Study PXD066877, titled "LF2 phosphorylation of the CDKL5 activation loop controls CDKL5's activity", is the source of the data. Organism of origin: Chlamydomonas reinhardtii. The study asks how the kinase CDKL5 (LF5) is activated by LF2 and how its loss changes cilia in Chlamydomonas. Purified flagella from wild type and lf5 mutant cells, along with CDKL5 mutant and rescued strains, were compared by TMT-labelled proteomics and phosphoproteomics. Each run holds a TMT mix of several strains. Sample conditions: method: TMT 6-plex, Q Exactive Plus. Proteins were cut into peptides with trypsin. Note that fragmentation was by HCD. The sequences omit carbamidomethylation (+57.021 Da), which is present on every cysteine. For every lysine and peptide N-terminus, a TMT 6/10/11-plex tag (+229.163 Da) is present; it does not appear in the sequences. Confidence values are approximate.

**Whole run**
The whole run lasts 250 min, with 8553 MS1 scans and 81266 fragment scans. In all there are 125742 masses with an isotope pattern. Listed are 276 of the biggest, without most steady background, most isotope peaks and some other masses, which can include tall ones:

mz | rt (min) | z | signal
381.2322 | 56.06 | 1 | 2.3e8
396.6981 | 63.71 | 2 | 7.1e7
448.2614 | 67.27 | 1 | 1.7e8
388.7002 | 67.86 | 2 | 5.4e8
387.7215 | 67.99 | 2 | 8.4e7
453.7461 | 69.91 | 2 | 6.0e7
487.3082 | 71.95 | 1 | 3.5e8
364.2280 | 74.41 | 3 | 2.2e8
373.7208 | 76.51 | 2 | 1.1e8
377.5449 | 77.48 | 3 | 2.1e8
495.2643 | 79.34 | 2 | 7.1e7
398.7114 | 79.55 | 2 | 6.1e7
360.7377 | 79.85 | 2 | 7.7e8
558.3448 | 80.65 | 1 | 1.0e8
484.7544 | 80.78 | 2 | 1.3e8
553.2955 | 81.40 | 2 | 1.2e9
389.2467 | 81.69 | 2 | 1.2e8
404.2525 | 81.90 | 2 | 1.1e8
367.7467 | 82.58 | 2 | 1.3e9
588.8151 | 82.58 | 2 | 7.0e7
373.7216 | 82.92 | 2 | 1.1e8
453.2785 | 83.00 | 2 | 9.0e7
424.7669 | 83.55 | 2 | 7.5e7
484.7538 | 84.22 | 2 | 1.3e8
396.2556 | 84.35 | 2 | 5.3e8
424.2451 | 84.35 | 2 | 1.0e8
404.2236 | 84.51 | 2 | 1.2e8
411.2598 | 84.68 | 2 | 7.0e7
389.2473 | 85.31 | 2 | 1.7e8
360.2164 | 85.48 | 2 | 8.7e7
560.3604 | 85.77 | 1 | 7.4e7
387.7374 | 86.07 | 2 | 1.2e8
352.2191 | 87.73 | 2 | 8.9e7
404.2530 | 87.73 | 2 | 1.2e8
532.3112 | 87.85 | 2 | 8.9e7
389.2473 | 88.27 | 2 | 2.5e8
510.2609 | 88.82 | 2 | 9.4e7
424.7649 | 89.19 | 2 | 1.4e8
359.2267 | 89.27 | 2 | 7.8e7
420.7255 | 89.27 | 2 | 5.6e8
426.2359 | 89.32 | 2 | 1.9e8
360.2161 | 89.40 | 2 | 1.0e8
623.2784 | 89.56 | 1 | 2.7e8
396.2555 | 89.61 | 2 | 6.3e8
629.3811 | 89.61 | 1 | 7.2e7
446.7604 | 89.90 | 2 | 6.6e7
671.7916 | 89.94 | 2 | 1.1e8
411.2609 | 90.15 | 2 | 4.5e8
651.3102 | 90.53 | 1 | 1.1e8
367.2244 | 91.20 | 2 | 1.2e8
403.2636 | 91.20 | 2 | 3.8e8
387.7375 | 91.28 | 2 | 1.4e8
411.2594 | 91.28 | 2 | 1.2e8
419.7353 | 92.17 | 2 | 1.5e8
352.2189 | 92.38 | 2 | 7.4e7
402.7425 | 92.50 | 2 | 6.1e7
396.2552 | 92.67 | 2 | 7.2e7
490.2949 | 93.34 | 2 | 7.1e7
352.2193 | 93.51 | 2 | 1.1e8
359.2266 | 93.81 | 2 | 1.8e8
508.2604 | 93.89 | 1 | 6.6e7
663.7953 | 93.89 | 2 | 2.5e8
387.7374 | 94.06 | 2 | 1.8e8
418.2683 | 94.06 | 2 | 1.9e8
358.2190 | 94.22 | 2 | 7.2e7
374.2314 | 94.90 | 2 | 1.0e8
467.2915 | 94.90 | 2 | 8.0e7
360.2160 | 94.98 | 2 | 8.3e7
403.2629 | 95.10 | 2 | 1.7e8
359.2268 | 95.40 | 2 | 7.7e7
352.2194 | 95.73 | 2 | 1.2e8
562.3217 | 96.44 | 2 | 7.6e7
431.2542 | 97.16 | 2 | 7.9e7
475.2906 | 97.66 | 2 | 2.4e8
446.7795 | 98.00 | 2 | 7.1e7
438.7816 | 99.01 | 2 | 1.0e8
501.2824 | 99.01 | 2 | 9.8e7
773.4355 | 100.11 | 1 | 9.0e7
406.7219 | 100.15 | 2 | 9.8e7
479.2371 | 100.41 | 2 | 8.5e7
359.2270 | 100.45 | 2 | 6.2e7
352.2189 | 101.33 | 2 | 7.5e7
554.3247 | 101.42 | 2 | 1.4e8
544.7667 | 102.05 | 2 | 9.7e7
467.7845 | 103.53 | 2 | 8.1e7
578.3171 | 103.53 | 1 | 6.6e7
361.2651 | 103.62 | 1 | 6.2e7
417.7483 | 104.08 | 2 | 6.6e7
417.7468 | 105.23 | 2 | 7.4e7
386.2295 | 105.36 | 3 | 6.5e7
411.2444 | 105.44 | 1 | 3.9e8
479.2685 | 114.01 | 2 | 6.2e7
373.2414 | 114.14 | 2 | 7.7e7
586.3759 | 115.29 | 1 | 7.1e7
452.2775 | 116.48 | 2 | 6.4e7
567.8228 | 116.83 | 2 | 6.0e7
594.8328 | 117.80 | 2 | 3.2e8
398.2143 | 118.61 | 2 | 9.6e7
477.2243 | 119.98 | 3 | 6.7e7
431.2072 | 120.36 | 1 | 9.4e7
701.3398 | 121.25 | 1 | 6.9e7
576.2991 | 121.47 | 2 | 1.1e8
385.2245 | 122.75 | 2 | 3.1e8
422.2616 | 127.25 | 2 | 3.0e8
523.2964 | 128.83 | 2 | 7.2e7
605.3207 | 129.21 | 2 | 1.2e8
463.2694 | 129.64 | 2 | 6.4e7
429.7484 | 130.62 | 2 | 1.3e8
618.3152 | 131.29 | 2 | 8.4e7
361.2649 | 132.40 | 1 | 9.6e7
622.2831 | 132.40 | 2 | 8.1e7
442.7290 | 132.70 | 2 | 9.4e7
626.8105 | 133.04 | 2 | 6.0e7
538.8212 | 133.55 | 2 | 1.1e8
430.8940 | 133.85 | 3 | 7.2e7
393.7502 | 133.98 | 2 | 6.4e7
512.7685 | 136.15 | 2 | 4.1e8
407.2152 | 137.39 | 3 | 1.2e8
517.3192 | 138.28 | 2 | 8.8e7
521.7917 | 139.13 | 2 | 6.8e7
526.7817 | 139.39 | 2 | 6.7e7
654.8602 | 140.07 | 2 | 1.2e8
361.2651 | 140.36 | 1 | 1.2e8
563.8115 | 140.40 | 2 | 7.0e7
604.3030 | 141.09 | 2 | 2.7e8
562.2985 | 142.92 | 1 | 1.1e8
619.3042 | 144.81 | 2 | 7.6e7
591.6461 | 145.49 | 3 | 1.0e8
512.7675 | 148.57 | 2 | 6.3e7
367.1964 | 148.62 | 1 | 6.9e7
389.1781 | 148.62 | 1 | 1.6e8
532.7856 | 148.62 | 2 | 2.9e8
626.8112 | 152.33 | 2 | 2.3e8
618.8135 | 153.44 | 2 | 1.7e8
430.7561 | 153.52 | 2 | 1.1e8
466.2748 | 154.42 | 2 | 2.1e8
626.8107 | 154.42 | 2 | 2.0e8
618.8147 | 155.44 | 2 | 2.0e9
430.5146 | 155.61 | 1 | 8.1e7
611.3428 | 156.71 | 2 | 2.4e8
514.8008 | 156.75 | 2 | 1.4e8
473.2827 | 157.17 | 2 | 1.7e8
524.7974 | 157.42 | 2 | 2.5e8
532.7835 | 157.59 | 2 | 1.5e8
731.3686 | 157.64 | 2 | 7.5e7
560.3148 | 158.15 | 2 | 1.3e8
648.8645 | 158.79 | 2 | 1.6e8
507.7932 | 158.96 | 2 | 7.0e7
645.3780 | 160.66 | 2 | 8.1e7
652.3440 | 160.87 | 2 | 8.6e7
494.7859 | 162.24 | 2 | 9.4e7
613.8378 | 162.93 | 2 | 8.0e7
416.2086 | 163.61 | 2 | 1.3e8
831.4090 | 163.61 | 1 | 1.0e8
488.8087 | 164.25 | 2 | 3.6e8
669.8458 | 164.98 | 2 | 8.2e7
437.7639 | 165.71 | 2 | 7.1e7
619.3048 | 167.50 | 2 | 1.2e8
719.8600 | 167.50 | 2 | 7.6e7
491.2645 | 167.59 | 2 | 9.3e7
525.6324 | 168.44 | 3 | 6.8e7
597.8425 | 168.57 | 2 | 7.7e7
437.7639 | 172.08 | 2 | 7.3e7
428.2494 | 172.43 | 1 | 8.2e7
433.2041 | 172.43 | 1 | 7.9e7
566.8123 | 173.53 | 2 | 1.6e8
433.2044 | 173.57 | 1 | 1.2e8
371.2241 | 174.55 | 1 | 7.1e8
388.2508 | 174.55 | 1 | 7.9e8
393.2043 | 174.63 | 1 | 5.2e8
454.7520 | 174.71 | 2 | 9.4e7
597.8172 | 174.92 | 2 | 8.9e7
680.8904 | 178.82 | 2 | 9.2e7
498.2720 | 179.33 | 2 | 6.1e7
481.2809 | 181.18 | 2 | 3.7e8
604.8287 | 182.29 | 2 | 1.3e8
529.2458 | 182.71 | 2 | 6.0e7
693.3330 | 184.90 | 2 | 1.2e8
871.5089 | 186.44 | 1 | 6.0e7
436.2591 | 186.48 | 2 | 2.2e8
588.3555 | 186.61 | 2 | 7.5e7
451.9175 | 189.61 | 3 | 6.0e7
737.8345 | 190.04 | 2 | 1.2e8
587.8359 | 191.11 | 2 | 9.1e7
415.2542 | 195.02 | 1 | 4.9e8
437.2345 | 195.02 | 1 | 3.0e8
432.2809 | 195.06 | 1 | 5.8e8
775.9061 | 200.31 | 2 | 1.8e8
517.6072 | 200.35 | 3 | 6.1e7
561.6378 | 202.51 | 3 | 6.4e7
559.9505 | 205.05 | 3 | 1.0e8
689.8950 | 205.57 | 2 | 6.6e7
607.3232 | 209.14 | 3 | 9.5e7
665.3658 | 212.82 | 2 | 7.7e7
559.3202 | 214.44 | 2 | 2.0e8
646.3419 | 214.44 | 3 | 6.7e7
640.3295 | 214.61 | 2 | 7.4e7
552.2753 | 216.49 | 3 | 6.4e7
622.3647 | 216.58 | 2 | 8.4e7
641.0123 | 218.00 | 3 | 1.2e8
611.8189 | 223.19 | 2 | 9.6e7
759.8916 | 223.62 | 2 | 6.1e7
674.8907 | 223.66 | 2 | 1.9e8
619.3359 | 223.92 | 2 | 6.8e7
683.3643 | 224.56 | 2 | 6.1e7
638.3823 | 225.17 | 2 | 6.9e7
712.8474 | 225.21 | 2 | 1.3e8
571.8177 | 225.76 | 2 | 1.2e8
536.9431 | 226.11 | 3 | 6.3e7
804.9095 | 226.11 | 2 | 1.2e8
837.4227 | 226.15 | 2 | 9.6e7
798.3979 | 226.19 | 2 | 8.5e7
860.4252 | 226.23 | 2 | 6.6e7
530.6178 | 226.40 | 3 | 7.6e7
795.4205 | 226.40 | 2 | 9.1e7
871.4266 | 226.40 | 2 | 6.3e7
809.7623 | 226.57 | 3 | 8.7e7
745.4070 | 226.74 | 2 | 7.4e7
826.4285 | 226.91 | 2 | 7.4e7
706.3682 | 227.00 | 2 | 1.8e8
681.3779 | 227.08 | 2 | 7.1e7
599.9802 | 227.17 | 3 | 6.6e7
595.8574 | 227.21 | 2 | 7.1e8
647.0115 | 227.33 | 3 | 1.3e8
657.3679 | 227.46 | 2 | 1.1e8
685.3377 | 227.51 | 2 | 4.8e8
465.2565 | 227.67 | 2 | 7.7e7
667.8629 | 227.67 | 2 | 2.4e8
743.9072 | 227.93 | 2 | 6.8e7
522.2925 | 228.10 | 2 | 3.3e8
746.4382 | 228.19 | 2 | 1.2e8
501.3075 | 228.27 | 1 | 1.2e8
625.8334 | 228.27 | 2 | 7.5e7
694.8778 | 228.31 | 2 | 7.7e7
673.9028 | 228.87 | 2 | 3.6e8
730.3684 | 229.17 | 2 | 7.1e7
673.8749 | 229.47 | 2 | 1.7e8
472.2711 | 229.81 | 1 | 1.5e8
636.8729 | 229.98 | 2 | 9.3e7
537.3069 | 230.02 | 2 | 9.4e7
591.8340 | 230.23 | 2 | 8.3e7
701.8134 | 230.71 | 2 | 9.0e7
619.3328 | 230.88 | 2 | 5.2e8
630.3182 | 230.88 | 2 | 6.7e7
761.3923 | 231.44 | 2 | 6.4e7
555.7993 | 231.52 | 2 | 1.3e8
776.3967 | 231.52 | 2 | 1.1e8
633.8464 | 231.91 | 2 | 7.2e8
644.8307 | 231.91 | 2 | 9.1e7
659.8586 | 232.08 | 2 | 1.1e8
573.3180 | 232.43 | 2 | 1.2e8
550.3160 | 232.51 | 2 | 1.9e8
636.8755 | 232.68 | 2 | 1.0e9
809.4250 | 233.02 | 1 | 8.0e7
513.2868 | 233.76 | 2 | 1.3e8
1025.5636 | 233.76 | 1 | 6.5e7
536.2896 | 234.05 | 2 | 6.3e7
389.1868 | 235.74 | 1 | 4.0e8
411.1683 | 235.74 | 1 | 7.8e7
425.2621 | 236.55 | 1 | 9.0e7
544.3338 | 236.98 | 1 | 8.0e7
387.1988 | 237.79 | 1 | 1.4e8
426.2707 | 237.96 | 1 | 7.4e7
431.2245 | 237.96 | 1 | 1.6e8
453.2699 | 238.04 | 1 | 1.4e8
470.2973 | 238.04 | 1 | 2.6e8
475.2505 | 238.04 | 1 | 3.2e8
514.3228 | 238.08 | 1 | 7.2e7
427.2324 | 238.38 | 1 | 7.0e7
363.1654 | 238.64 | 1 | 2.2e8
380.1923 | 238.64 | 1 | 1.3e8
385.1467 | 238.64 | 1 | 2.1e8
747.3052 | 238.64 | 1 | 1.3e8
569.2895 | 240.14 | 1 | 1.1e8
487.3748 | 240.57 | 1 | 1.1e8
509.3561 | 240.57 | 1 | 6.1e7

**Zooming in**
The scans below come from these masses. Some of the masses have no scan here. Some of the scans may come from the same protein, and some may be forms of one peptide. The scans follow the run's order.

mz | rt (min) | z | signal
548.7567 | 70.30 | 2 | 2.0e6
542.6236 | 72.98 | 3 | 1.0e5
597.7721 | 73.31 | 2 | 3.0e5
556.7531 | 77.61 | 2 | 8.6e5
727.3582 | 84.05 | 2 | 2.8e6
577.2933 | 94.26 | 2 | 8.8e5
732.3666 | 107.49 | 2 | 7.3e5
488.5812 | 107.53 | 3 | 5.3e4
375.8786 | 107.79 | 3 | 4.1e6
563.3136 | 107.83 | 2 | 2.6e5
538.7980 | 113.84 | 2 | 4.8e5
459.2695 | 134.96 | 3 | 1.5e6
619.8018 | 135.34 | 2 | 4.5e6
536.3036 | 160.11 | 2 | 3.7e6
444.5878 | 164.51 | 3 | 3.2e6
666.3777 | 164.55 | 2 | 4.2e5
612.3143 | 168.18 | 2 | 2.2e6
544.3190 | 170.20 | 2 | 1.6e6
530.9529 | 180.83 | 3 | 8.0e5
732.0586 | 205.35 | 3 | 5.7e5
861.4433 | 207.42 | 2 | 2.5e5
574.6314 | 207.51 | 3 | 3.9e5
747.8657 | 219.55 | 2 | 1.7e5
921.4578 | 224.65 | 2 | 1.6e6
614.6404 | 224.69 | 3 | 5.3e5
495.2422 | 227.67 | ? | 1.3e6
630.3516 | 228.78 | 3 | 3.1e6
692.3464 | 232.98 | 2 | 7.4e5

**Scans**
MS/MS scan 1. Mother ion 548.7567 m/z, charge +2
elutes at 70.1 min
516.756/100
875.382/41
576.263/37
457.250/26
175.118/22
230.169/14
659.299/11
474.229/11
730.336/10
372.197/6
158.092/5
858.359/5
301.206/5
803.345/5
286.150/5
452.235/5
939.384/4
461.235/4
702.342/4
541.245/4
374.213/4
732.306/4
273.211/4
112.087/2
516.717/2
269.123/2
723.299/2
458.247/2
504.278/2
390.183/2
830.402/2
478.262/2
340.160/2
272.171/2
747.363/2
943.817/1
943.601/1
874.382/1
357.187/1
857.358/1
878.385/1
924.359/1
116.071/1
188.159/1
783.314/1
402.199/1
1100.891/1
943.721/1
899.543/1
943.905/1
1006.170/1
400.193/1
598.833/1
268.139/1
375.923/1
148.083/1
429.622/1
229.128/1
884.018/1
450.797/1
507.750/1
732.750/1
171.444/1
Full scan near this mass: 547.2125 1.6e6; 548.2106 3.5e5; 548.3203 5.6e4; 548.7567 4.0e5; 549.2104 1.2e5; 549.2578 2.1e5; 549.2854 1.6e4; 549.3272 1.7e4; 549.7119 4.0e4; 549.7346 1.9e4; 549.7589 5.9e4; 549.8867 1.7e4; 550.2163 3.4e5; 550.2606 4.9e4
First choice: ACDM(ox)AQR
Posterior probability: 95%
Other contenders: none
Source protein: Uncharacterized protein (CHLRE_09g392319v5, A8J064)
Ions assigned: 112.087 = Imm-R-NH3, 158.092 = y1-NH3, 175.118 = y1, 230.169 = tag ion, 273.211 = a1, 286.150 = y2-NH3, 301.206 = b1, 357.187 = y3-NH3, 374.213 = y3, 457.250 = y4-CH4SO, 461.235 = b2, 516.756 = precursor-CH4SO(2+), 576.263 = b3, 659.299 = b4-CH4SO, 723.299 = b4, 730.336 = b5-CH4SO, 732.306 = y6-CH4SO

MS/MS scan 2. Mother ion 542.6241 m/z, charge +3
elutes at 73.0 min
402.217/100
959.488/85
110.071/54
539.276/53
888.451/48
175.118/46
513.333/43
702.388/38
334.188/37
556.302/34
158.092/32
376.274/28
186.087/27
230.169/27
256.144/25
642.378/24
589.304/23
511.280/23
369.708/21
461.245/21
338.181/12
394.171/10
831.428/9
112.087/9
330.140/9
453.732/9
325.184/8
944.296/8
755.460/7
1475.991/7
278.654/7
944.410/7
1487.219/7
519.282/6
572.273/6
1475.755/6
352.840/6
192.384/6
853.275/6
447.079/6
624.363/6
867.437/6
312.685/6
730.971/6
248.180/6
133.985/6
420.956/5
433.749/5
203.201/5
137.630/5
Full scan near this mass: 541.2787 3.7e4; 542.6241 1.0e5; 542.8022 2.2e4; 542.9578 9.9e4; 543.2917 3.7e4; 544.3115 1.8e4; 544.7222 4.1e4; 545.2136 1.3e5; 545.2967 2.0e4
First choice: unassigned

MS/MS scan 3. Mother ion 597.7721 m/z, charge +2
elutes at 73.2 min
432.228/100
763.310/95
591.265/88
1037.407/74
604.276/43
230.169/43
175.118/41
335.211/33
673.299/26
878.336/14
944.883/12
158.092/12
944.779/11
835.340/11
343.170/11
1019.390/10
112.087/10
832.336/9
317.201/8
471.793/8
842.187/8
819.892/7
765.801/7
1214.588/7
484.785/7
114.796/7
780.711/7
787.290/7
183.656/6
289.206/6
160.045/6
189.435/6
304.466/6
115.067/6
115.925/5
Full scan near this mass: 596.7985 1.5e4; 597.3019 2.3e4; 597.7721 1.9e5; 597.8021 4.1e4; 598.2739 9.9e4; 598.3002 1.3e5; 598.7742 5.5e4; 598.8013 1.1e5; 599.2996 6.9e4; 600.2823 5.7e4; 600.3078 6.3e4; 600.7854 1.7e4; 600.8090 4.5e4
First choice: SN(deam)GDCANAR
Posterior probability: 99%
Other contenders: none
Source protein: Uncharacterized protein (CHLRE_09g392319v5, A8J064)
Ions assigned: 112.087 = Imm-R-NH3, 158.092 = y1-NH3, 175.118 = y1, 230.169 = tag ion, 289.206 = a1, 317.201 = b1, 343.170 = y3-NH3, 432.228 = b2, 591.265 = y5, 604.276 = b4, 763.310 = y7, 835.340 = b6, 878.336 = y8

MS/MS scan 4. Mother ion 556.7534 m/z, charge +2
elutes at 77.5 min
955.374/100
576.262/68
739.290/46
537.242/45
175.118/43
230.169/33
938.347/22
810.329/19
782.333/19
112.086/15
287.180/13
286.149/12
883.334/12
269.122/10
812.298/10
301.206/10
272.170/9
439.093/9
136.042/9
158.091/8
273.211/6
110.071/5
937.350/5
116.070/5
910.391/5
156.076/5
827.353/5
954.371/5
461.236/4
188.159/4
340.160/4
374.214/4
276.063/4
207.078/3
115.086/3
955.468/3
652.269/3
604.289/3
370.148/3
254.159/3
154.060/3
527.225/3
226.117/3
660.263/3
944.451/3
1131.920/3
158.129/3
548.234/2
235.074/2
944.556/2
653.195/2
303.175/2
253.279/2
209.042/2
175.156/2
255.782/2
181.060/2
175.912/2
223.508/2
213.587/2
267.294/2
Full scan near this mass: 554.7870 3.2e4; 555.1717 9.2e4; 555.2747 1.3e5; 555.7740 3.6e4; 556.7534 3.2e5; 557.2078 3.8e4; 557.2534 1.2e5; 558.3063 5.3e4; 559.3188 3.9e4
Relative to scan 1, the neutral mass is about 15.99 Da heavier. Shared peaks include that scan's b1, b2, b3, y1 and y3. Moved by the same mass: that scan's b4 to 739.290.
First choice: ACDM(diox)AQR
Posterior probability: 90%
Other contenders: none
Source protein: Uncharacterized protein (CHLRE_09g392319v5, A8J064)
Ions assigned: 112.086 = Imm-R-NH3, 158.091 = y1-NH3, 175.118 = y1, 207.078 = internal M(diox)A-CO, 230.169 = tag ion, 235.074 = internal M(diox)A, 269.122 = y4(2+), 273.211 = a1, 276.063 = internal CD, 286.149 = y2-NH3, 301.206 = b1, 303.175 = y2, 374.214 = y3, 439.093 = internal CDM(diox), 461.236 = b2, 537.242 = y4, 548.234 = precursor-NH3(2+), 576.262 = b3, 652.269 = y5, 739.290 = b4, 782.333 = a5, 810.329 = b5, 812.298 = y6

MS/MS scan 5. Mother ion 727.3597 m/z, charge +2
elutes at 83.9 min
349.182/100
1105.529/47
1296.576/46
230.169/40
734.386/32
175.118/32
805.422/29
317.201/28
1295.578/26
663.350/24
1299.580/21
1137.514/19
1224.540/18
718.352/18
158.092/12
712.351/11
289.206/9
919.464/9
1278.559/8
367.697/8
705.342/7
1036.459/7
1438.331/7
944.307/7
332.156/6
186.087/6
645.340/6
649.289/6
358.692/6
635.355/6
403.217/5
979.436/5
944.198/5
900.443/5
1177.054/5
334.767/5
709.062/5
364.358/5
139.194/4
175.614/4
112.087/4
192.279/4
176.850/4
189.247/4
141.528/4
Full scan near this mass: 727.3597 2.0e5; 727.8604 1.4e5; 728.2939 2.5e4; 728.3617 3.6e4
First choice: STGSTAANADSSR
Posterior probability: 98%
Other contenders: none
Source protein: Kinesin-like protein (CHLRE_09g386700v5, A0A2K3DCE9)
Ions assigned: 112.087 = Imm-R-NH3, 158.092 = y1-NH3, 175.118 = y1, 186.087 = internal AN, 230.169 = tag ion, 289.206 = a1, 317.201 = b1, 332.156 = y3-NH3, 349.182 = y3, 635.355 = a5, 645.340 = b5-H2O, 649.289 = y6, 663.350 = b5, 718.352 = precursor-H2O(2+), 734.386 = b6, 805.422 = b7, 919.464 = b8, 979.436 = y10, 1036.459 = y11, 1105.529 = b10, 1137.514 = y12

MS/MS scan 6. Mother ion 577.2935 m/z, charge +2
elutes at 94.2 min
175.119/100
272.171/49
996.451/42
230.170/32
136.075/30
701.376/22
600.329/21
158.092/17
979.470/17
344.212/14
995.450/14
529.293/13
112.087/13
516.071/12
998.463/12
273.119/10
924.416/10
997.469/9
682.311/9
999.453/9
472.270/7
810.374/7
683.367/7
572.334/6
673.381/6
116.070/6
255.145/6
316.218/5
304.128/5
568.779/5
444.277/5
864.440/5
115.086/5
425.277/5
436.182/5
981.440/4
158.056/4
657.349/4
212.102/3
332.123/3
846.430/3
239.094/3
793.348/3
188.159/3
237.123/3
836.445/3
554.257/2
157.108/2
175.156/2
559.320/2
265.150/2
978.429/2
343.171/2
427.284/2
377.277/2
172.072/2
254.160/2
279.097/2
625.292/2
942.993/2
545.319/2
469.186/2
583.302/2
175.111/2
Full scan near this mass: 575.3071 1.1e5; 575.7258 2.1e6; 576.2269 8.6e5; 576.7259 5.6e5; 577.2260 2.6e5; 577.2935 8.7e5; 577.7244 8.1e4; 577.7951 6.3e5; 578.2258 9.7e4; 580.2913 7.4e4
First choice: NQGATYDR
Posterior probability: 99%
Other contenders: none
Source protein: NOL1/NOP2/Sun domain family member 4 (CHLRE_13g602300v5, A0A2K3D1B4)
Ions assigned: 112.087 = Imm-R-NH3, 136.075 = Imm-Y, 157.108 = y1-H2O, 158.092 = y1-NH3, 175.119 = y1, 230.170 = tag ion, 273.119 = y2-NH3, 279.097 = internal YD, 316.218 = a1, 344.212 = b1, 436.182 = y3-NH3, 444.277 = a2, 472.270 = b2, 529.293 = b3, 554.257 = y4, 568.779 = precursor-NH3(2+), 572.334 = a4, 583.302 = b4-NH3, 600.329 = b4, 625.292 = y5, 673.381 = a5, 682.311 = y6, 683.367 = b5-H2O, 701.376 = b5, 793.348 = y7-NH3, 810.374 = y7, 836.445 = a6, 846.430 = b6-H2O, 864.440 = b6, 979.470 = b7

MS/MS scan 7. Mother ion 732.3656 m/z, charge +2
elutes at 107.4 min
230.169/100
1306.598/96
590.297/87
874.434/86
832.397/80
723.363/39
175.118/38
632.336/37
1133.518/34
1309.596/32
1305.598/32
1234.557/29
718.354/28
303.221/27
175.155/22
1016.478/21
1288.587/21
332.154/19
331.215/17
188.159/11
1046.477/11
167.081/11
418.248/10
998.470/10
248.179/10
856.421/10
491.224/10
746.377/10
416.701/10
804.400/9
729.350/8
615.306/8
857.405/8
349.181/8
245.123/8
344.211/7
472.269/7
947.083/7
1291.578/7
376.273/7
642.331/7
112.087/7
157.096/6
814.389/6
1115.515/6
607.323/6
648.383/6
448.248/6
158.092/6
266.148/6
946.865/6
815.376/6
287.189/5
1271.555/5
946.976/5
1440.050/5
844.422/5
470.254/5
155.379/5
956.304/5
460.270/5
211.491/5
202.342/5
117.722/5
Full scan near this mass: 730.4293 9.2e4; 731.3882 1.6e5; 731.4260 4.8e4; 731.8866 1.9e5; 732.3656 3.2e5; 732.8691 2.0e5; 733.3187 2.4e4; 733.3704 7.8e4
First choice: TSGDQNPSVSSR
Posterior probability: 99%
Other contenders: none
Source protein: Ion transport domain-containing protein (CHLRE_07g330400v5, A0A2K3DJW6)
Ions assigned: 112.087 = Imm-R-NH3, 158.092 = y1-NH3, 175.118 = y1, 230.169 = tag ion, 245.123 = y2-NH3, 303.221 = a1, 331.215 = b1, 332.154 = y3-NH3, 349.181 = y3, 418.248 = b2, 448.248 = y4, 590.297 = b4, 615.306 = y6-NH3, 632.336 = y6, 718.354 = b5, 723.363 = precursor-H2O(2+), 729.350 = y7-NH3, 746.377 = y7, 804.400 = a6, 814.389 = b6-H2O, 815.376 = b6-NH3, 832.397 = b6, 856.421 = y8-H2O, 857.405 = y8-NH3, 874.434 = y8, 998.470 = b8-H2O, 1016.478 = b8, 1046.477 = y10, 1133.518 = y11

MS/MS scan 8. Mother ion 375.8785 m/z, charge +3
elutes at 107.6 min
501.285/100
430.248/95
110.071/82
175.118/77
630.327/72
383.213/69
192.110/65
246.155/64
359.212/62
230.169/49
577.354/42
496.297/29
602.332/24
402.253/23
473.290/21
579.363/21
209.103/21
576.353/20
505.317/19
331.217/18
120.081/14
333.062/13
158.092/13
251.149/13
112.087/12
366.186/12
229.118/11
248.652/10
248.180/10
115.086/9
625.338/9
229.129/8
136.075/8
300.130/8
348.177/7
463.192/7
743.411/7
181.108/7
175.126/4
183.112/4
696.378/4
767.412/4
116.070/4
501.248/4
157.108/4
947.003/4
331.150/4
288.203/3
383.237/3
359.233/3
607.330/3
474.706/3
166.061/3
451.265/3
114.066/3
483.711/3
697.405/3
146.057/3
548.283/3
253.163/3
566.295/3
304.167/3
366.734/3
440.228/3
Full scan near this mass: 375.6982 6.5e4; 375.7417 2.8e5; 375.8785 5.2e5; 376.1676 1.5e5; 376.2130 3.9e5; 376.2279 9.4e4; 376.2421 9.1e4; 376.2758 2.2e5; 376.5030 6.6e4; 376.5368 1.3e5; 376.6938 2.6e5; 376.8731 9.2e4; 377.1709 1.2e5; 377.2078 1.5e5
First choice: EAAELHAR
Posterior probability: 99%
Other contenders: none
Source protein: Ion transport domain-containing protein (CHLRE_07g330400v5, A0A2K3DJW6)
Ions assigned: 110.071 = Imm-H, 112.087 = Imm-R-NH3, 157.108 = y1-H2O, 158.092 = y1-NH3, 175.118 = y1, 181.108 = internal HA-CO, 192.110 = y3(2+), 209.103 = internal HA, 229.129 = y2-NH3, 230.169 = tag ion, 246.155 = y2, 248.652 = y4(2+), 251.149 = internal LH, 304.167 = y5-H2O(2+), 331.217 = a1, 359.212 = b1, 366.186 = y3-NH3, 383.213 = y3, 402.253 = a2, 430.248 = b2, 473.290 = a3, 496.297 = y4, 501.285 = b3, 602.332 = a4, 607.330 = y5-H2O, 625.338 = y5, 630.327 = b4, 696.378 = y6, 743.411 = b5, 767.412 = y7

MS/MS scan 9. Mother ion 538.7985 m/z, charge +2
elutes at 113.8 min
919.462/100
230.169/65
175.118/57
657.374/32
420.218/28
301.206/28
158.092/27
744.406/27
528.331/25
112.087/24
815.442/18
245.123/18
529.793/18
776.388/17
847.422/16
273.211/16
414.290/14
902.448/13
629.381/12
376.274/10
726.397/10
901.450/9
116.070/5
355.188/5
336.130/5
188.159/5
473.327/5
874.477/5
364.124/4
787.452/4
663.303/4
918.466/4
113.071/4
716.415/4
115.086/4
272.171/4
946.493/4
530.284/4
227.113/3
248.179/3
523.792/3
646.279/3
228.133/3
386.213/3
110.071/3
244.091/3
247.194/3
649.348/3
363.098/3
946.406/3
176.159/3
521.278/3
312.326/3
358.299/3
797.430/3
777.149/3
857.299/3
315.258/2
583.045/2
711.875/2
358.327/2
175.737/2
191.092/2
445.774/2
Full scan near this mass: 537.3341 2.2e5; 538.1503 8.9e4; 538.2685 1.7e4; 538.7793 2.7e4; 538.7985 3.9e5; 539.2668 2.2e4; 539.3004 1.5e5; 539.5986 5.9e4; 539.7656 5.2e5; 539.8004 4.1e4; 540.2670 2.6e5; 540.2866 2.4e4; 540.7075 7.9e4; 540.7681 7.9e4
First choice: ALNESASR
Posterior probability: 99%
Other contenders: none
Source protein: malate dehydrogenase (NADP(+)) (NADP-mdh, Q9FNS5)
Ions assigned: 112.087 = Imm-R-NH3, 158.092 = y1-NH3, 175.118 = y1, 228.133 = internal LN, 230.169 = tag ion, 244.091 = internal NE, 245.123 = y2-NH3, 273.211 = a1, 301.206 = b1, 414.290 = b2, 420.218 = y4, 528.331 = b3, 529.793 = precursor-H2O(2+), 530.284 = precursor-NH3(2+), 629.381 = a4, 646.279 = y6-NH3, 657.374 = b4, 663.303 = y6, 716.415 = a5, 726.397 = b5-H2O, 744.406 = b5, 776.388 = y7, 787.452 = a6, 797.430 = b6-H2O, 815.442 = b6

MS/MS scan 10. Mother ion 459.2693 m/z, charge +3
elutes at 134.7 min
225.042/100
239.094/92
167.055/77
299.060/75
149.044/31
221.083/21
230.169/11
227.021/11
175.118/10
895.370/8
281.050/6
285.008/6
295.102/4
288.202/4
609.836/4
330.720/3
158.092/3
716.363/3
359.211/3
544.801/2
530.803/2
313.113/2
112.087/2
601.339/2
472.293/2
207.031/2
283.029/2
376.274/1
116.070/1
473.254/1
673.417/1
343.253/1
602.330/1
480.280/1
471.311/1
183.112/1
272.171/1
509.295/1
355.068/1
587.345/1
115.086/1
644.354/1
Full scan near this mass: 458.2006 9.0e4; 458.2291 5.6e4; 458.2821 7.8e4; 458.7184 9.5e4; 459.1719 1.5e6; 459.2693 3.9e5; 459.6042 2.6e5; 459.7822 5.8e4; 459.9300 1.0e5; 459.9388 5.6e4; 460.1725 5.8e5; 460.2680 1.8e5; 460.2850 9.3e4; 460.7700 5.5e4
First choice: ELEDKQR
Posterior probability: 70%
Other contenders: none
Source protein: Kinesin-like protein (CHLRE_09g386700v5, A0A2K3DCE9), if the peptide is right
Ions assigned: 112.087 = Imm-R-NH3, 158.092 = y1-NH3, 175.118 = y1, 230.169 = tag ion, 330.720 = y3(2+), 359.211 = b1, 472.293 = b2, 509.295 = y6(2+), 601.339 = b3, 716.363 = b4

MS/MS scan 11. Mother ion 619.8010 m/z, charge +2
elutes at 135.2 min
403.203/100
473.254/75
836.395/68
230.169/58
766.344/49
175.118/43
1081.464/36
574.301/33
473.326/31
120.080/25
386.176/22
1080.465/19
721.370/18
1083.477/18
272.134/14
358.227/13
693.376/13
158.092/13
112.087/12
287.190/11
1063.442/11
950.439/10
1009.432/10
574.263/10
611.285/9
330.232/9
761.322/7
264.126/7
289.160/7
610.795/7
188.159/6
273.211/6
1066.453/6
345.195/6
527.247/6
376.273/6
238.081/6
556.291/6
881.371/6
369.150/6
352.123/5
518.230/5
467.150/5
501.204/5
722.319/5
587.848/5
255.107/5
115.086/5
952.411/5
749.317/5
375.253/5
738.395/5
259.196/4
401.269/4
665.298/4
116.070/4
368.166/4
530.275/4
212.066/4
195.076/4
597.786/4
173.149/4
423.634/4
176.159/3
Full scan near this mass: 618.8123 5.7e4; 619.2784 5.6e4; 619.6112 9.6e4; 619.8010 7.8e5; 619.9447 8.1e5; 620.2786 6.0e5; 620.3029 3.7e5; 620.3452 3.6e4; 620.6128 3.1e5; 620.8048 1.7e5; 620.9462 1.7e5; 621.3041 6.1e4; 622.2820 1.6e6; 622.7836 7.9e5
First choice: GADTFDNNR
Posterior probability: 99%
Other contenders: none
Source protein: Kinesin-like protein (CHLRE_09g386700v5, A0A2K3DCE9)
Ions assigned: 112.087 = Imm-R-NH3, 120.080 = Imm-F, 158.092 = y1-NH3, 175.118 = y1, 230.169 = tag ion, 259.196 = a1, 272.134 = y2-NH3, 287.190 = b1, 289.160 = y2, 330.232 = a2, 358.227 = b2, 386.176 = y3-NH3, 403.203 = y3, 473.254 = b3, 501.204 = y4-NH3, 518.230 = y4, 556.291 = b4-H2O, 574.301 = b4, 610.795 = precursor-H2O(2+), 611.285 = precursor-NH3(2+), 665.298 = y5, 693.376 = a5, 721.370 = b5, 749.317 = y6-NH3, 766.344 = y6, 836.395 = b6, 881.371 = y7, 950.439 = b7, 952.411 = y8

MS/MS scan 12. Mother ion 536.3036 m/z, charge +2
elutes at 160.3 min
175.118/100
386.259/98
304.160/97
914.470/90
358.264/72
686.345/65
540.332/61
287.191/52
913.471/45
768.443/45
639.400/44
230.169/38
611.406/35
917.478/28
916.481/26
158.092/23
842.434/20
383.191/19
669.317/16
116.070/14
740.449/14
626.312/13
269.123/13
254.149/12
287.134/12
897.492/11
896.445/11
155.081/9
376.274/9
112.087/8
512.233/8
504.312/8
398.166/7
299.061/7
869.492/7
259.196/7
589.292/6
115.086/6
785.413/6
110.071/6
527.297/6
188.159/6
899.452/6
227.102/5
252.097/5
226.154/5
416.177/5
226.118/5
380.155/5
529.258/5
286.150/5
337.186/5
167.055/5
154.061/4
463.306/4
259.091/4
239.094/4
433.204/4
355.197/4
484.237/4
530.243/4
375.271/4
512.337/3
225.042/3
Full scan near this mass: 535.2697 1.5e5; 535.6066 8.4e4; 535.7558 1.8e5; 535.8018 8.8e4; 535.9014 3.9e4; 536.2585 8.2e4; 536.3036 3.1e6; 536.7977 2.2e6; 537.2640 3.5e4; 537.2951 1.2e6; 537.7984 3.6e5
First choice: GVPGVEER
Posterior probability: 99%
Other contenders: none
Source protein: Galactokinase (CHLRE_17g732300v5, A0A2K3CR25)
Ions assigned: 112.087 = Imm-R-NH3, 155.081 = internal PG, 158.092 = y1-NH3, 175.118 = y1, 230.169 = tag ion, 254.149 = internal VPG, 259.091 = internal EE, 259.196 = a1, 286.150 = y2-H2O, 287.134 = y2-NH3, 287.191 = b1, 304.160 = y2, 358.264 = a2, 383.191 = internal PGVE, 386.259 = b2, 416.177 = y3-NH3, 433.204 = y3, 512.233 = internal PGVEE, 512.337 = a4, 527.297 = precursor-H2O(2+), 540.332 = b4, 589.292 = y5, 611.406 = a5, 639.400 = b5, 669.317 = y6-NH3, 686.345 = y6, 740.449 = a6, 768.443 = b6, 785.413 = y7, 869.492 = a7, 897.492 = b7

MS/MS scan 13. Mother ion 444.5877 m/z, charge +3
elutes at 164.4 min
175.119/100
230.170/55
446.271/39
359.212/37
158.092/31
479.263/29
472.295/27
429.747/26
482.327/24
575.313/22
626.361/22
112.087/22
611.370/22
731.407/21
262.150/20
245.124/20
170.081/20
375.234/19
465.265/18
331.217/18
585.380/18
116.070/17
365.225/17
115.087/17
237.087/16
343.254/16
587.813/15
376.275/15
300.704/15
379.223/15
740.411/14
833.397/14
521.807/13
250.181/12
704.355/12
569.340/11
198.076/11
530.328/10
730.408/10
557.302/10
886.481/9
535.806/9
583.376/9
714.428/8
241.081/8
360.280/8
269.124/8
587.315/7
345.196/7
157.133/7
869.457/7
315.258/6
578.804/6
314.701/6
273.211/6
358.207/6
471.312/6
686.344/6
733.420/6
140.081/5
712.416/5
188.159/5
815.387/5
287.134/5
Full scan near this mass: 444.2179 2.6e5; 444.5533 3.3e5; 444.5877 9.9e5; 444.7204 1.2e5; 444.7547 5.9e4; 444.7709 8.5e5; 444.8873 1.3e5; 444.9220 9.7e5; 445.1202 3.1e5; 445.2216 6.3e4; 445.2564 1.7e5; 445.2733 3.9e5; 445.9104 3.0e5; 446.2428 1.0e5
First choice: LREEEALSR
Posterior probability: 99%
Other contenders: none
Source protein: Kinesin-like protein (CHLRE_09g386700v5, A0A2K3DCE9)
Ions assigned: 112.087 = Imm-R-NH3, 158.092 = y1-NH3, 175.119 = y1, 230.170 = tag ion, 245.124 = y2-NH3, 250.181 = b2(2+), 262.150 = y2, 314.701 = b3(2+), 315.258 = a1, 343.254 = b1, 358.207 = y3-NH3, 375.234 = y3, 379.223 = b4(2+), 446.271 = y4, 479.263 = b6(2+), 482.327 = b2-NH3, 535.806 = b7(2+), 557.302 = y5-H2O, 575.313 = y5, 611.370 = b3-NH3, 686.344 = y6-H2O, 704.355 = y6, 740.411 = b4-NH3, 815.387 = y7-H2O, 833.397 = y7, 869.457 = b5-NH3, 886.481 = b5

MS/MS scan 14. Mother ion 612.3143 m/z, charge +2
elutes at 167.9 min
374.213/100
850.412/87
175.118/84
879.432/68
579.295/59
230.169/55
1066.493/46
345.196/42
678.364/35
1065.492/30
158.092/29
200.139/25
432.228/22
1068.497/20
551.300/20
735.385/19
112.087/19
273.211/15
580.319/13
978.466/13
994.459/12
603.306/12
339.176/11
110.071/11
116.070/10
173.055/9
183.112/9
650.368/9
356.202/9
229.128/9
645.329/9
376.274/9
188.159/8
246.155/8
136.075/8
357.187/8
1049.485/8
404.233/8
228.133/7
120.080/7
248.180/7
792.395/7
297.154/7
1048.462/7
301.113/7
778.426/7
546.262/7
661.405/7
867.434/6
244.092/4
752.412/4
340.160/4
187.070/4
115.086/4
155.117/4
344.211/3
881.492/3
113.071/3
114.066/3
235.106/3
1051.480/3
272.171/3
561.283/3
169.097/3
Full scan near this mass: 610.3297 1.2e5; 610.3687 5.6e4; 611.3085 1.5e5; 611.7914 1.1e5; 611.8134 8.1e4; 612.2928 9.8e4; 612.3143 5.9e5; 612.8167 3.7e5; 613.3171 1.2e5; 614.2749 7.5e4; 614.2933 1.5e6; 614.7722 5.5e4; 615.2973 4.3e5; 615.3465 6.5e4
First choice: DSFVGDQAR
Posterior probability: 99%
Other contenders: none
Source protein: Kinesin-like protein (CHLRE_09g386700v5, A0A2K3DCE9)
Ions assigned: 112.087 = Imm-R-NH3, 120.080 = Imm-F, 158.092 = y1-NH3, 173.055 = internal GD, 175.118 = y1, 229.128 = y2-NH3, 230.169 = tag ion, 235.106 = internal SF, 244.092 = internal DQ, 246.155 = y2, 301.113 = internal GDQ, 345.196 = b1, 356.202 = y3-H2O, 357.187 = y3-NH3, 374.213 = y3, 404.233 = a2, 432.228 = b2, 546.262 = y5, 551.300 = a3, 561.283 = b3-H2O, 579.295 = b3, 603.306 = precursor-H2O(2+), 645.329 = y6, 650.368 = a4, 678.364 = b4, 735.385 = b5, 792.395 = y7, 850.412 = b6, 879.432 = y8, 978.466 = b7

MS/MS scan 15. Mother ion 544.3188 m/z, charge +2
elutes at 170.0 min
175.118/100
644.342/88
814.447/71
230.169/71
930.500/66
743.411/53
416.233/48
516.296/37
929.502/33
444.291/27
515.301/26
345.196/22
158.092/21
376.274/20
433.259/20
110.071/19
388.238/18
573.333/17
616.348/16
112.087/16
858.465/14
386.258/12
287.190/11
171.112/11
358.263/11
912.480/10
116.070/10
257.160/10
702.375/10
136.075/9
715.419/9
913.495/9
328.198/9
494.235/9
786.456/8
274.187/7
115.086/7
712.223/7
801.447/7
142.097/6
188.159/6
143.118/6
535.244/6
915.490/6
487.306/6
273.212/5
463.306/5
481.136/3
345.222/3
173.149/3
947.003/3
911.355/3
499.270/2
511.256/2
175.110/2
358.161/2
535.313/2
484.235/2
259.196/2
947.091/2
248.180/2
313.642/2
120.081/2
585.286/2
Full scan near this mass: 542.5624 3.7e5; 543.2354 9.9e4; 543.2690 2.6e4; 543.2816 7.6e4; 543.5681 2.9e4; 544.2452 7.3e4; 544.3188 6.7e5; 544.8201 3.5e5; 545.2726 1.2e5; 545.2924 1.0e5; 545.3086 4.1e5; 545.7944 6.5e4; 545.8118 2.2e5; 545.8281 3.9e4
First choice: GVEEVAVR
Posterior probability: 99%
Other contenders: none
Source protein: ornithine decarboxylase (CHLRE_16g683371v5, A8JA94)
Ions assigned: 112.087 = Imm-R-NH3, 143.118 = internal VA-CO, 158.092 = y1-NH3, 171.112 = internal VA, 175.118 = y1, 230.169 = tag ion, 257.160 = y2-NH3, 259.196 = a1, 274.187 = y2, 287.190 = b1, 328.198 = y3-NH3, 345.222 = y3, 358.161 = internal VEE, 358.263 = a2, 386.258 = b2, 444.291 = y4, 487.306 = a3, 515.301 = b3, 535.313 = precursor-H2O(2+), 573.333 = y5, 616.348 = a4, 644.342 = b4, 702.375 = y6, 715.419 = a5, 743.411 = b5, 786.456 = a6, 801.447 = y7, 814.447 = b6

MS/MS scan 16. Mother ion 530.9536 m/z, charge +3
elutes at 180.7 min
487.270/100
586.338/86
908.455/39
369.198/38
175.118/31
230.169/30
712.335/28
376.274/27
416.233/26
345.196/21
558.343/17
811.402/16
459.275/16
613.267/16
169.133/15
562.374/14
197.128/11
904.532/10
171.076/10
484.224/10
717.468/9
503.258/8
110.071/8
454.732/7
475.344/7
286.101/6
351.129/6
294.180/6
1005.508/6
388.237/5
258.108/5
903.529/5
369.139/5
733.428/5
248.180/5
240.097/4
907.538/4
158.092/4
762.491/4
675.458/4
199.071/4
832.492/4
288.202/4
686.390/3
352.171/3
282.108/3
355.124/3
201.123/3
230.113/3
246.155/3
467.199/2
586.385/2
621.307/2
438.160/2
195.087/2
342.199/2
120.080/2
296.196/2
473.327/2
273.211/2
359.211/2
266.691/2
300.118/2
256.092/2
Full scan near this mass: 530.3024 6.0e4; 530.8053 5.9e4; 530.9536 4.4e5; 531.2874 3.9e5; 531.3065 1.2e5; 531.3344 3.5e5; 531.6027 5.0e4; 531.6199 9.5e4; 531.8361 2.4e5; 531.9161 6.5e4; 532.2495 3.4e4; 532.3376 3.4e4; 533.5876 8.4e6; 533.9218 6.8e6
First choice: DAAVPPVVEDGHR
Posterior probability: 99%
Other contenders: none
Source protein: Ion transport domain-containing protein (CHLRE_07g330400v5, A0A2K3DJW6)
Ions assigned: 110.071 = Imm-H, 158.092 = y1-NH3, 169.133 = internal VP-CO, 175.118 = y1, 195.087 = internal GH, 197.128 = internal VP, 230.169 = tag ion, 294.180 = internal VPP, 296.196 = internal PVV, 345.196 = b1, 352.171 = y3-NH3, 369.198 = y3, 388.237 = a2, 416.233 = b2, 454.732 = y8(2+), 459.275 = a3, 467.199 = y4-NH3, 484.224 = y4, 487.270 = b3, 503.258 = y9(2+), 558.343 = a4, 586.338 = b4, 613.267 = y5, 712.335 = y6, 811.402 = y7, 908.455 = y8, 1005.508 = y9

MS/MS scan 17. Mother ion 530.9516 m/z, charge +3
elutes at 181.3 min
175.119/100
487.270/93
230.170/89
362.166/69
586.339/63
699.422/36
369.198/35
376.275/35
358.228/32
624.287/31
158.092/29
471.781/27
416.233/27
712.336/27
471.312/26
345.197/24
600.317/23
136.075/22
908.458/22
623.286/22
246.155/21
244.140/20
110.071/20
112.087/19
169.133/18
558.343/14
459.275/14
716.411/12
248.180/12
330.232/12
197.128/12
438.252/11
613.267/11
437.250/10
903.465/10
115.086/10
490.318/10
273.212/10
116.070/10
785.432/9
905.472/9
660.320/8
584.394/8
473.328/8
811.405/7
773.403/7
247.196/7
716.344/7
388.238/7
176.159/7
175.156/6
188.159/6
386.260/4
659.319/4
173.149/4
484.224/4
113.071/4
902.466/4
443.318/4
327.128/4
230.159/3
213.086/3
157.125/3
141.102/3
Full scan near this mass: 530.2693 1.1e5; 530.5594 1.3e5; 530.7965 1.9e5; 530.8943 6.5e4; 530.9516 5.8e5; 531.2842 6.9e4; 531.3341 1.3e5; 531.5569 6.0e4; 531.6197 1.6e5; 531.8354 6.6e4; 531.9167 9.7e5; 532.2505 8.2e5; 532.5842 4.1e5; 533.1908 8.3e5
Same precursor as scan 16. Recurring here: scan 16's b4, y1, y3, y4, y5, y6, y7 and y8.
First choice: DAAVPPVVEDGHR
Posterior probability: 99%
Other contenders: none
Source protein: Ion transport domain-containing protein (CHLRE_07g330400v5, A0A2K3DJW6)
Ions assigned: 110.071 = Imm-H, 112.087 = Imm-R-NH3, 158.092 = y1-NH3, 175.119 = y1, 230.170 = tag ion, 345.197 = b1, 369.198 = y3, 388.238 = a2, 416.233 = b2, 459.275 = a3, 484.224 = y4, 487.270 = b3, 558.343 = a4, 586.339 = b4, 613.267 = y5, 712.336 = y6, 811.405 = y7, 908.458 = y8

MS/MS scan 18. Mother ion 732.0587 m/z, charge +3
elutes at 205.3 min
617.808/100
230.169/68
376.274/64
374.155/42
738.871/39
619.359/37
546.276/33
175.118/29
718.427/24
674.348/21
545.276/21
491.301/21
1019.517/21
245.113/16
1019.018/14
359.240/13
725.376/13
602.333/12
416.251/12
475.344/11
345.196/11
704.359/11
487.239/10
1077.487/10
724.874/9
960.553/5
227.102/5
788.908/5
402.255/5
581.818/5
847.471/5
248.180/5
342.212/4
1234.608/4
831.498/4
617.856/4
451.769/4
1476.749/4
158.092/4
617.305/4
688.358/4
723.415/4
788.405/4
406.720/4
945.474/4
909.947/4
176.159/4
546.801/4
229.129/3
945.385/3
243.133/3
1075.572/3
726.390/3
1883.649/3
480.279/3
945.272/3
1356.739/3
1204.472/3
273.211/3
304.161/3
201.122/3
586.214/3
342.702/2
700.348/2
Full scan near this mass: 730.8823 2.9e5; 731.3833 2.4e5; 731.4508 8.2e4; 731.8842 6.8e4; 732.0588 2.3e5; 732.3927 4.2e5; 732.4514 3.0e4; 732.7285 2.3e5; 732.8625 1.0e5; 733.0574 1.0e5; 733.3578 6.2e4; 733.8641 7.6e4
First choice: DKEAGCDLEVQDK
Posterior probability: 99%
Other contenders: none
Source protein: Eukaryotic release factor 1 (CHLRE_13g587050v5, Q8VZZ5)
Ions assigned: 230.169 = tag ion, 243.133 = internal LE, 345.196 = b1, 376.274 = y1, 416.251 = b3(2+), 451.769 = b4(2+), 480.279 = b5(2+), 491.301 = y2, 602.333 = y3-NH3, 617.808 = b7(2+), 619.359 = y3, 674.348 = b8(2+), 718.427 = y4, 738.871 = b9(2+), 788.405 = b10(2+), 788.908 = b10(2+) isotope, 831.498 = b3, 847.471 = y5, 909.947 = b12(2+), 960.553 = y6, 1075.572 = y7, 1234.608 = b7

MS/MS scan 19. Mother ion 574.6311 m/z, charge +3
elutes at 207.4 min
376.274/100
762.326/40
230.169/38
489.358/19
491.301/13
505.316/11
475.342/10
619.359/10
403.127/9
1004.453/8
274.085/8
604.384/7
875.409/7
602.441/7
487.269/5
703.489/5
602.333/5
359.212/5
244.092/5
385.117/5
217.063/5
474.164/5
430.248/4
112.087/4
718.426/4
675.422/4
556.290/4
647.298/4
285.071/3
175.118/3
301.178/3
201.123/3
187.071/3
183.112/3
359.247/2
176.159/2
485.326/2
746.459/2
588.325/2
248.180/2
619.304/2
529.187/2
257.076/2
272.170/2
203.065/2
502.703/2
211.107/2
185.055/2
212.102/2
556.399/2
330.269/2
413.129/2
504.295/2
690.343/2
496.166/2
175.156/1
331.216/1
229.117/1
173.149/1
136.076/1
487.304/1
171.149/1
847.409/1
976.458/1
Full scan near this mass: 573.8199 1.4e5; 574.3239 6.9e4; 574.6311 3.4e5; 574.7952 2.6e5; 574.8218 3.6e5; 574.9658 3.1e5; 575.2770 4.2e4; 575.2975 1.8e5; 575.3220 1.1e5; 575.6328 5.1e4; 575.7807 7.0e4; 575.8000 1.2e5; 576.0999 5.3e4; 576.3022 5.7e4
Against scan 18, the neutral mass is about 472.28 Da lighter. Shared peaks include that scan's y1, y2, y3 and y4. Shifted by that mass: scan 18's b3 to 359.212 (b1 here), b7 to 762.326 (b5 here).
First choice: EAGCDLEVQDK
Posterior probability: 99%
Other contenders: none
Source protein: Eukaryotic release factor 1 (CHLRE_13g587050v5, Q8VZZ5)
Ions assigned: 201.123 = internal DL-CO, 229.117 = internal DL, 230.169 = tag ion, 244.092 = internal QD, 301.178 = y3-H2O(2+), 331.216 = a1, 359.212 = b1, 359.247 = y1-NH3, 376.274 = y1, 430.248 = b2, 487.269 = b3, 491.301 = y2, 602.333 = y3-NH3, 619.304 = a4, 619.359 = y3, 647.298 = b4, 718.426 = y4, 762.326 = b5, 847.409 = a6, 875.409 = b6, 976.458 = a7, 1004.453 = b7

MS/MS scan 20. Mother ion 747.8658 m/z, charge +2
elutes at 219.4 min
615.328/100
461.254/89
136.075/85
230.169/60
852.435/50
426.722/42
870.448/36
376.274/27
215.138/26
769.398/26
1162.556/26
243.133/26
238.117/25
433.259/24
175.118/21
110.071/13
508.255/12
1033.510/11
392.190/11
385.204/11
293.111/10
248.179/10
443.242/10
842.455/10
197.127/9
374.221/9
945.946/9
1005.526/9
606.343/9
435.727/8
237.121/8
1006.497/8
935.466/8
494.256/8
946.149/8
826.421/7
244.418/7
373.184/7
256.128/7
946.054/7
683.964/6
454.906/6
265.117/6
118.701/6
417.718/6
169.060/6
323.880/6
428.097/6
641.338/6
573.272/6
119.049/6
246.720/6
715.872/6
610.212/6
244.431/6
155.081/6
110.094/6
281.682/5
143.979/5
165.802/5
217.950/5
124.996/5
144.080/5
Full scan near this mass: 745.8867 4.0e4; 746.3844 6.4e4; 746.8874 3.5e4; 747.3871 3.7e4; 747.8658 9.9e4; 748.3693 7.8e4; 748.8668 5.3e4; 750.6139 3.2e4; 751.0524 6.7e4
First choice: no confident match

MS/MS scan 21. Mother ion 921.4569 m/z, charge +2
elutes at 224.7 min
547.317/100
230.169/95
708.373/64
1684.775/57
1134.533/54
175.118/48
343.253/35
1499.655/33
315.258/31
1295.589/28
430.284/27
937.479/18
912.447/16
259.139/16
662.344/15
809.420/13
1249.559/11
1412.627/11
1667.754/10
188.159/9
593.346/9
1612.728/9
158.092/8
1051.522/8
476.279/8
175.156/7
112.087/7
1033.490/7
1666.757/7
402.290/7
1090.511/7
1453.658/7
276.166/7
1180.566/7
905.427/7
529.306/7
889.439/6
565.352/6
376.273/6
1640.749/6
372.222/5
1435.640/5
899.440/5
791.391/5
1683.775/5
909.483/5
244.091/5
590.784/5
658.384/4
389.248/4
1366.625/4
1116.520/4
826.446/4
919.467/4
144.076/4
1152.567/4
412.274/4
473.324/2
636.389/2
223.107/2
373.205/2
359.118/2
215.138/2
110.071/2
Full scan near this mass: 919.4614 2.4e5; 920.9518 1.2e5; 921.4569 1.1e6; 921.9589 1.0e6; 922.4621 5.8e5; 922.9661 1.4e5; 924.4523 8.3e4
First choice: LSYDTQNEDASLTR
Posterior probability: 99%
Other contenders: none
Source protein: malate dehydrogenase (NADP(+)) (NADP-mdh, Q9FNS5)
Ions assigned: 112.087 = Imm-R-NH3, 158.092 = y1-NH3, 175.118 = y1, 215.138 = internal LT, 230.169 = tag ion, 244.091 = internal NE, 259.139 = y2-NH3, 276.166 = y2, 315.258 = a1, 343.253 = b1, 359.118 = internal NED, 372.222 = y3-NH3, 373.205 = internal ASLT, 389.248 = y3, 402.290 = a2, 412.274 = b2-H2O, 430.284 = b2, 476.279 = y4, 529.306 = y5-H2O, 547.317 = y5, 565.352 = a3, 593.346 = b3, 662.344 = y6, 708.373 = b4, 791.391 = y7, 809.420 = b5, 905.427 = y8, 909.483 = a6, 912.447 = precursor-H2O(2+), 919.467 = b6-H2O, 937.479 = b6, 1033.490 = y9, 1051.522 = b7, 1116.520 = y10-H2O, 1134.533 = y10, 1152.567 = a8, 1180.566 = b8, 1249.559 = y11, 1295.589 = b9, 1366.625 = b10, 1412.627 = y12, 1435.640 = b11-H2O, 1453.658 = b11, 1499.655 = y13

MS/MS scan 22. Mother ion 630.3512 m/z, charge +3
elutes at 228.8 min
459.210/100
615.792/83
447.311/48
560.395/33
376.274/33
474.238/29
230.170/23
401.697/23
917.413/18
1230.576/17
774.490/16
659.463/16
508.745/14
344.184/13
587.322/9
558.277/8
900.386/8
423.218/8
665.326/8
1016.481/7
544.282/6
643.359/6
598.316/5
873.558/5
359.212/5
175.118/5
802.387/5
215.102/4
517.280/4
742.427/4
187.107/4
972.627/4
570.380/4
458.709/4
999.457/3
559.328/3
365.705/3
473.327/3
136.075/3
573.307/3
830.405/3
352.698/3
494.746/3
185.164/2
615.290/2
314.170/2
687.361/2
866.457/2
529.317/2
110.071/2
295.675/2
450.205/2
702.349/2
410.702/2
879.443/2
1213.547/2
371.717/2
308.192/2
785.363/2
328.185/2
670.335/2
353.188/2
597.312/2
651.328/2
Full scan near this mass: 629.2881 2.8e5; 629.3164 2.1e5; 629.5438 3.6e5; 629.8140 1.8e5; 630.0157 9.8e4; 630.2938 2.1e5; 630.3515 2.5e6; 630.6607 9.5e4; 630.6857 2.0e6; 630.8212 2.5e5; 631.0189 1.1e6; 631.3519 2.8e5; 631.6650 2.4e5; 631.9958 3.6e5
First choice: ERGDDDVVDVLAK
Posterior probability: 99%
Other contenders: none
Source protein: Kinesin-like protein (CHLRE_09g386700v5, A0A2K3DCE9)
Ions assigned: 187.107 = internal DV-CO, 215.102 = internal DV, 230.170 = tag ion, 314.170 = internal DVV, 328.185 = internal DVL, 344.184 = b4(2+), 359.212 = b1, 376.274 = y1, 401.697 = b5(2+), 447.311 = y2, 450.205 = b6-H2O(2+), 459.210 = b6(2+), 508.745 = b7(2+), 558.277 = b8(2+), 560.395 = y3, 615.792 = b9(2+), 659.463 = y4, 665.326 = b10(2+), 670.335 = b4-NH3, 687.361 = b4, 774.490 = y5, 785.363 = b5-NH3, 802.387 = b5, 873.558 = y6, 900.386 = b6-NH3, 917.413 = b6, 972.627 = y7, 999.457 = b7-NH3, 1016.481 = b7, 1213.547 = b9-NH3, 1230.576 = b9

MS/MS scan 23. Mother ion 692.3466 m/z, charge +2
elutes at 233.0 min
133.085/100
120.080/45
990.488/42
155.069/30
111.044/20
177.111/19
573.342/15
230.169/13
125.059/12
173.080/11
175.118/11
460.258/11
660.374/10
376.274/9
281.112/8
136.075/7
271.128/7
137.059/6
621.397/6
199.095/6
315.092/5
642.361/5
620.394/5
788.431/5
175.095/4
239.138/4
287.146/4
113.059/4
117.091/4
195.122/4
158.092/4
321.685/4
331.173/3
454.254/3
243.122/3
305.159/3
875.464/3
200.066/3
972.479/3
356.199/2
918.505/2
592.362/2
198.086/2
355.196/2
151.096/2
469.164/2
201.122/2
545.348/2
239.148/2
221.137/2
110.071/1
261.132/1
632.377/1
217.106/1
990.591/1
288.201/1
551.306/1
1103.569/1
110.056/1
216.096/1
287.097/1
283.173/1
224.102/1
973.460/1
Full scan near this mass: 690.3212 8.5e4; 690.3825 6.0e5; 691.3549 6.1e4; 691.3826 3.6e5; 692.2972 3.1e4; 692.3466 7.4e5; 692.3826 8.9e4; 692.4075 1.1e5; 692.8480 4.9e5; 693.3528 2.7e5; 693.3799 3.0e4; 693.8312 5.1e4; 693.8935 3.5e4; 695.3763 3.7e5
First choice: TELSQSDIFD
Posterior probability: 99%
Other contenders: none
Source protein: Eukaryotic release factor 1 (CHLRE_13g587050v5, Q8VZZ5)
Ions assigned: 120.080 = Imm-F, 230.169 = tag ion, 281.112 = y2, 460.258 = b2, 545.348 = a3, 573.342 = b3, 632.377 = a4, 642.361 = b4-H2O, 660.374 = b4, 788.431 = b5, 875.464 = b6, 972.479 = b7-H2O, 973.460 = b7-NH3, 990.488 = b7, 1103.569 = b8

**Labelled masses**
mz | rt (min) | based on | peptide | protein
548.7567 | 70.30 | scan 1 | ACDM(ox)AQR | Uncharacterized protein (A8J064)
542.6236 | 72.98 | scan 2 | unlabelled | -
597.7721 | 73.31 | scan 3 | SN(deam)GDCANAR | Uncharacterized protein (A8J064)
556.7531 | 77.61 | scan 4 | ACDM(diox)AQR | Uncharacterized protein (A8J064)
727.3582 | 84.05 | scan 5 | STGSTAANADSSR | Kinesin-like protein (A0A2K3DCE9)
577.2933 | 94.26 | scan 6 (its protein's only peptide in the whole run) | NQGATYDR | NOL1/NOP2/Sun domain family member 4 (A0A2K3D1B4) (rests on one peptide)
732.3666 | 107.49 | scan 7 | TSGDQNPSVSSR | Ion transport domain-containing protein (A0A2K3DJW6)
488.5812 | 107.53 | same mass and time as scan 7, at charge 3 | TSGDQNPSVSSR | Ion transport domain-containing protein (A0A2K3DJW6)
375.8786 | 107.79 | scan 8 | EAAELHAR | Ion transport domain-containing protein (A0A2K3DJW6)
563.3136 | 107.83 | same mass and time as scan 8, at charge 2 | EAAELHAR | Ion transport domain-containing protein (A0A2K3DJW6)
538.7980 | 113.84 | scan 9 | ALNESASR | NADP-mdh
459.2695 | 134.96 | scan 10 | ELEDKQR (uncertain) | Kinesin-like protein (A0A2K3DCE9), if the peptide is right
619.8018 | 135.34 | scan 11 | GADTFDNNR | Kinesin-like protein (A0A2K3DCE9)
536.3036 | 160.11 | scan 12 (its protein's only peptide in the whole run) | GVPGVEER | Galactokinase (A0A2K3CR25) (rests on one peptide)
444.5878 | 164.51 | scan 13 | LREEEALSR | Kinesin-like protein (A0A2K3DCE9)
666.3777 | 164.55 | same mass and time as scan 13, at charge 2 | LREEEALSR | Kinesin-like protein (A0A2K3DCE9)
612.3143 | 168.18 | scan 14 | DSFVGDQAR | Kinesin-like protein (A0A2K3DCE9)
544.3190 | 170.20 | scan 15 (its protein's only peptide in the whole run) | GVEEVAVR | ornithine decarboxylase (A8JA94) (rests on one peptide)
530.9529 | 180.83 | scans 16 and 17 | DAAVPPVVEDGHR | Ion transport domain-containing protein (A0A2K3DJW6)
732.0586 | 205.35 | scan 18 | DKEAGCDLEVQDK | Eukaryotic release factor 1 (Q8VZZ5)
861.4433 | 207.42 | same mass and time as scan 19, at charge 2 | EAGCDLEVQDK | Eukaryotic release factor 1 (Q8VZZ5)
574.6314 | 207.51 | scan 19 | EAGCDLEVQDK | Eukaryotic release factor 1 (Q8VZZ5)
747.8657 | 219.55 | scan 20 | unlabelled | -
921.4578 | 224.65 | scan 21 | LSYDTQNEDASLTR | NADP-mdh
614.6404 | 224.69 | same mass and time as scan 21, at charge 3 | LSYDTQNEDASLTR | NADP-mdh
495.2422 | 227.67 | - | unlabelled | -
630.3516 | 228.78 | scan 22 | ERGDDDVVDVLAK | Kinesin-like protein (A0A2K3DCE9)
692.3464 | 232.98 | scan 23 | TELSQSDIFD | Eukaryotic release factor 1 (Q8VZZ5)

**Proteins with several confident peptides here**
- Scans 1, 3 and 4: 2 peptides of Uncharacterized protein (CHLRE_09g392319v5, A8J064). These scans cover residues 391-397 and 755-763 of its 951 residues.
- Scans 5, 11, 13, 14 and 22: 5 peptides of Kinesin-like protein (CHLRE_09g386700v5, A0A2K3DCE9). These scans cover residues 144-156, 314-326, 372-380, 423-431 and 632-640 of its 647 residues. Scan 10 may belong here too.
- Scans 7, 8, 16 and 17: 3 peptides of Ion transport domain-containing protein (CHLRE_07g330400v5, A0A2K3DJW6). These scans cover residues 613-624, 825-832 and 1053-1065 of its 1140 residues.
- Scans 9 and 21: 2 peptides of malate dehydrogenase (NADP(+)) (NADP-mdh, Q9FNS5). These scans cover residues 52-65 and 181-188 of its 415 residues.
- Scans 18, 19 and 23: 3 peptides of Eukaryotic release factor 1 (CHLRE_13g587050v5, Q8VZZ5). These scans cover residues 233-242 and 358-370 of its 438 residues.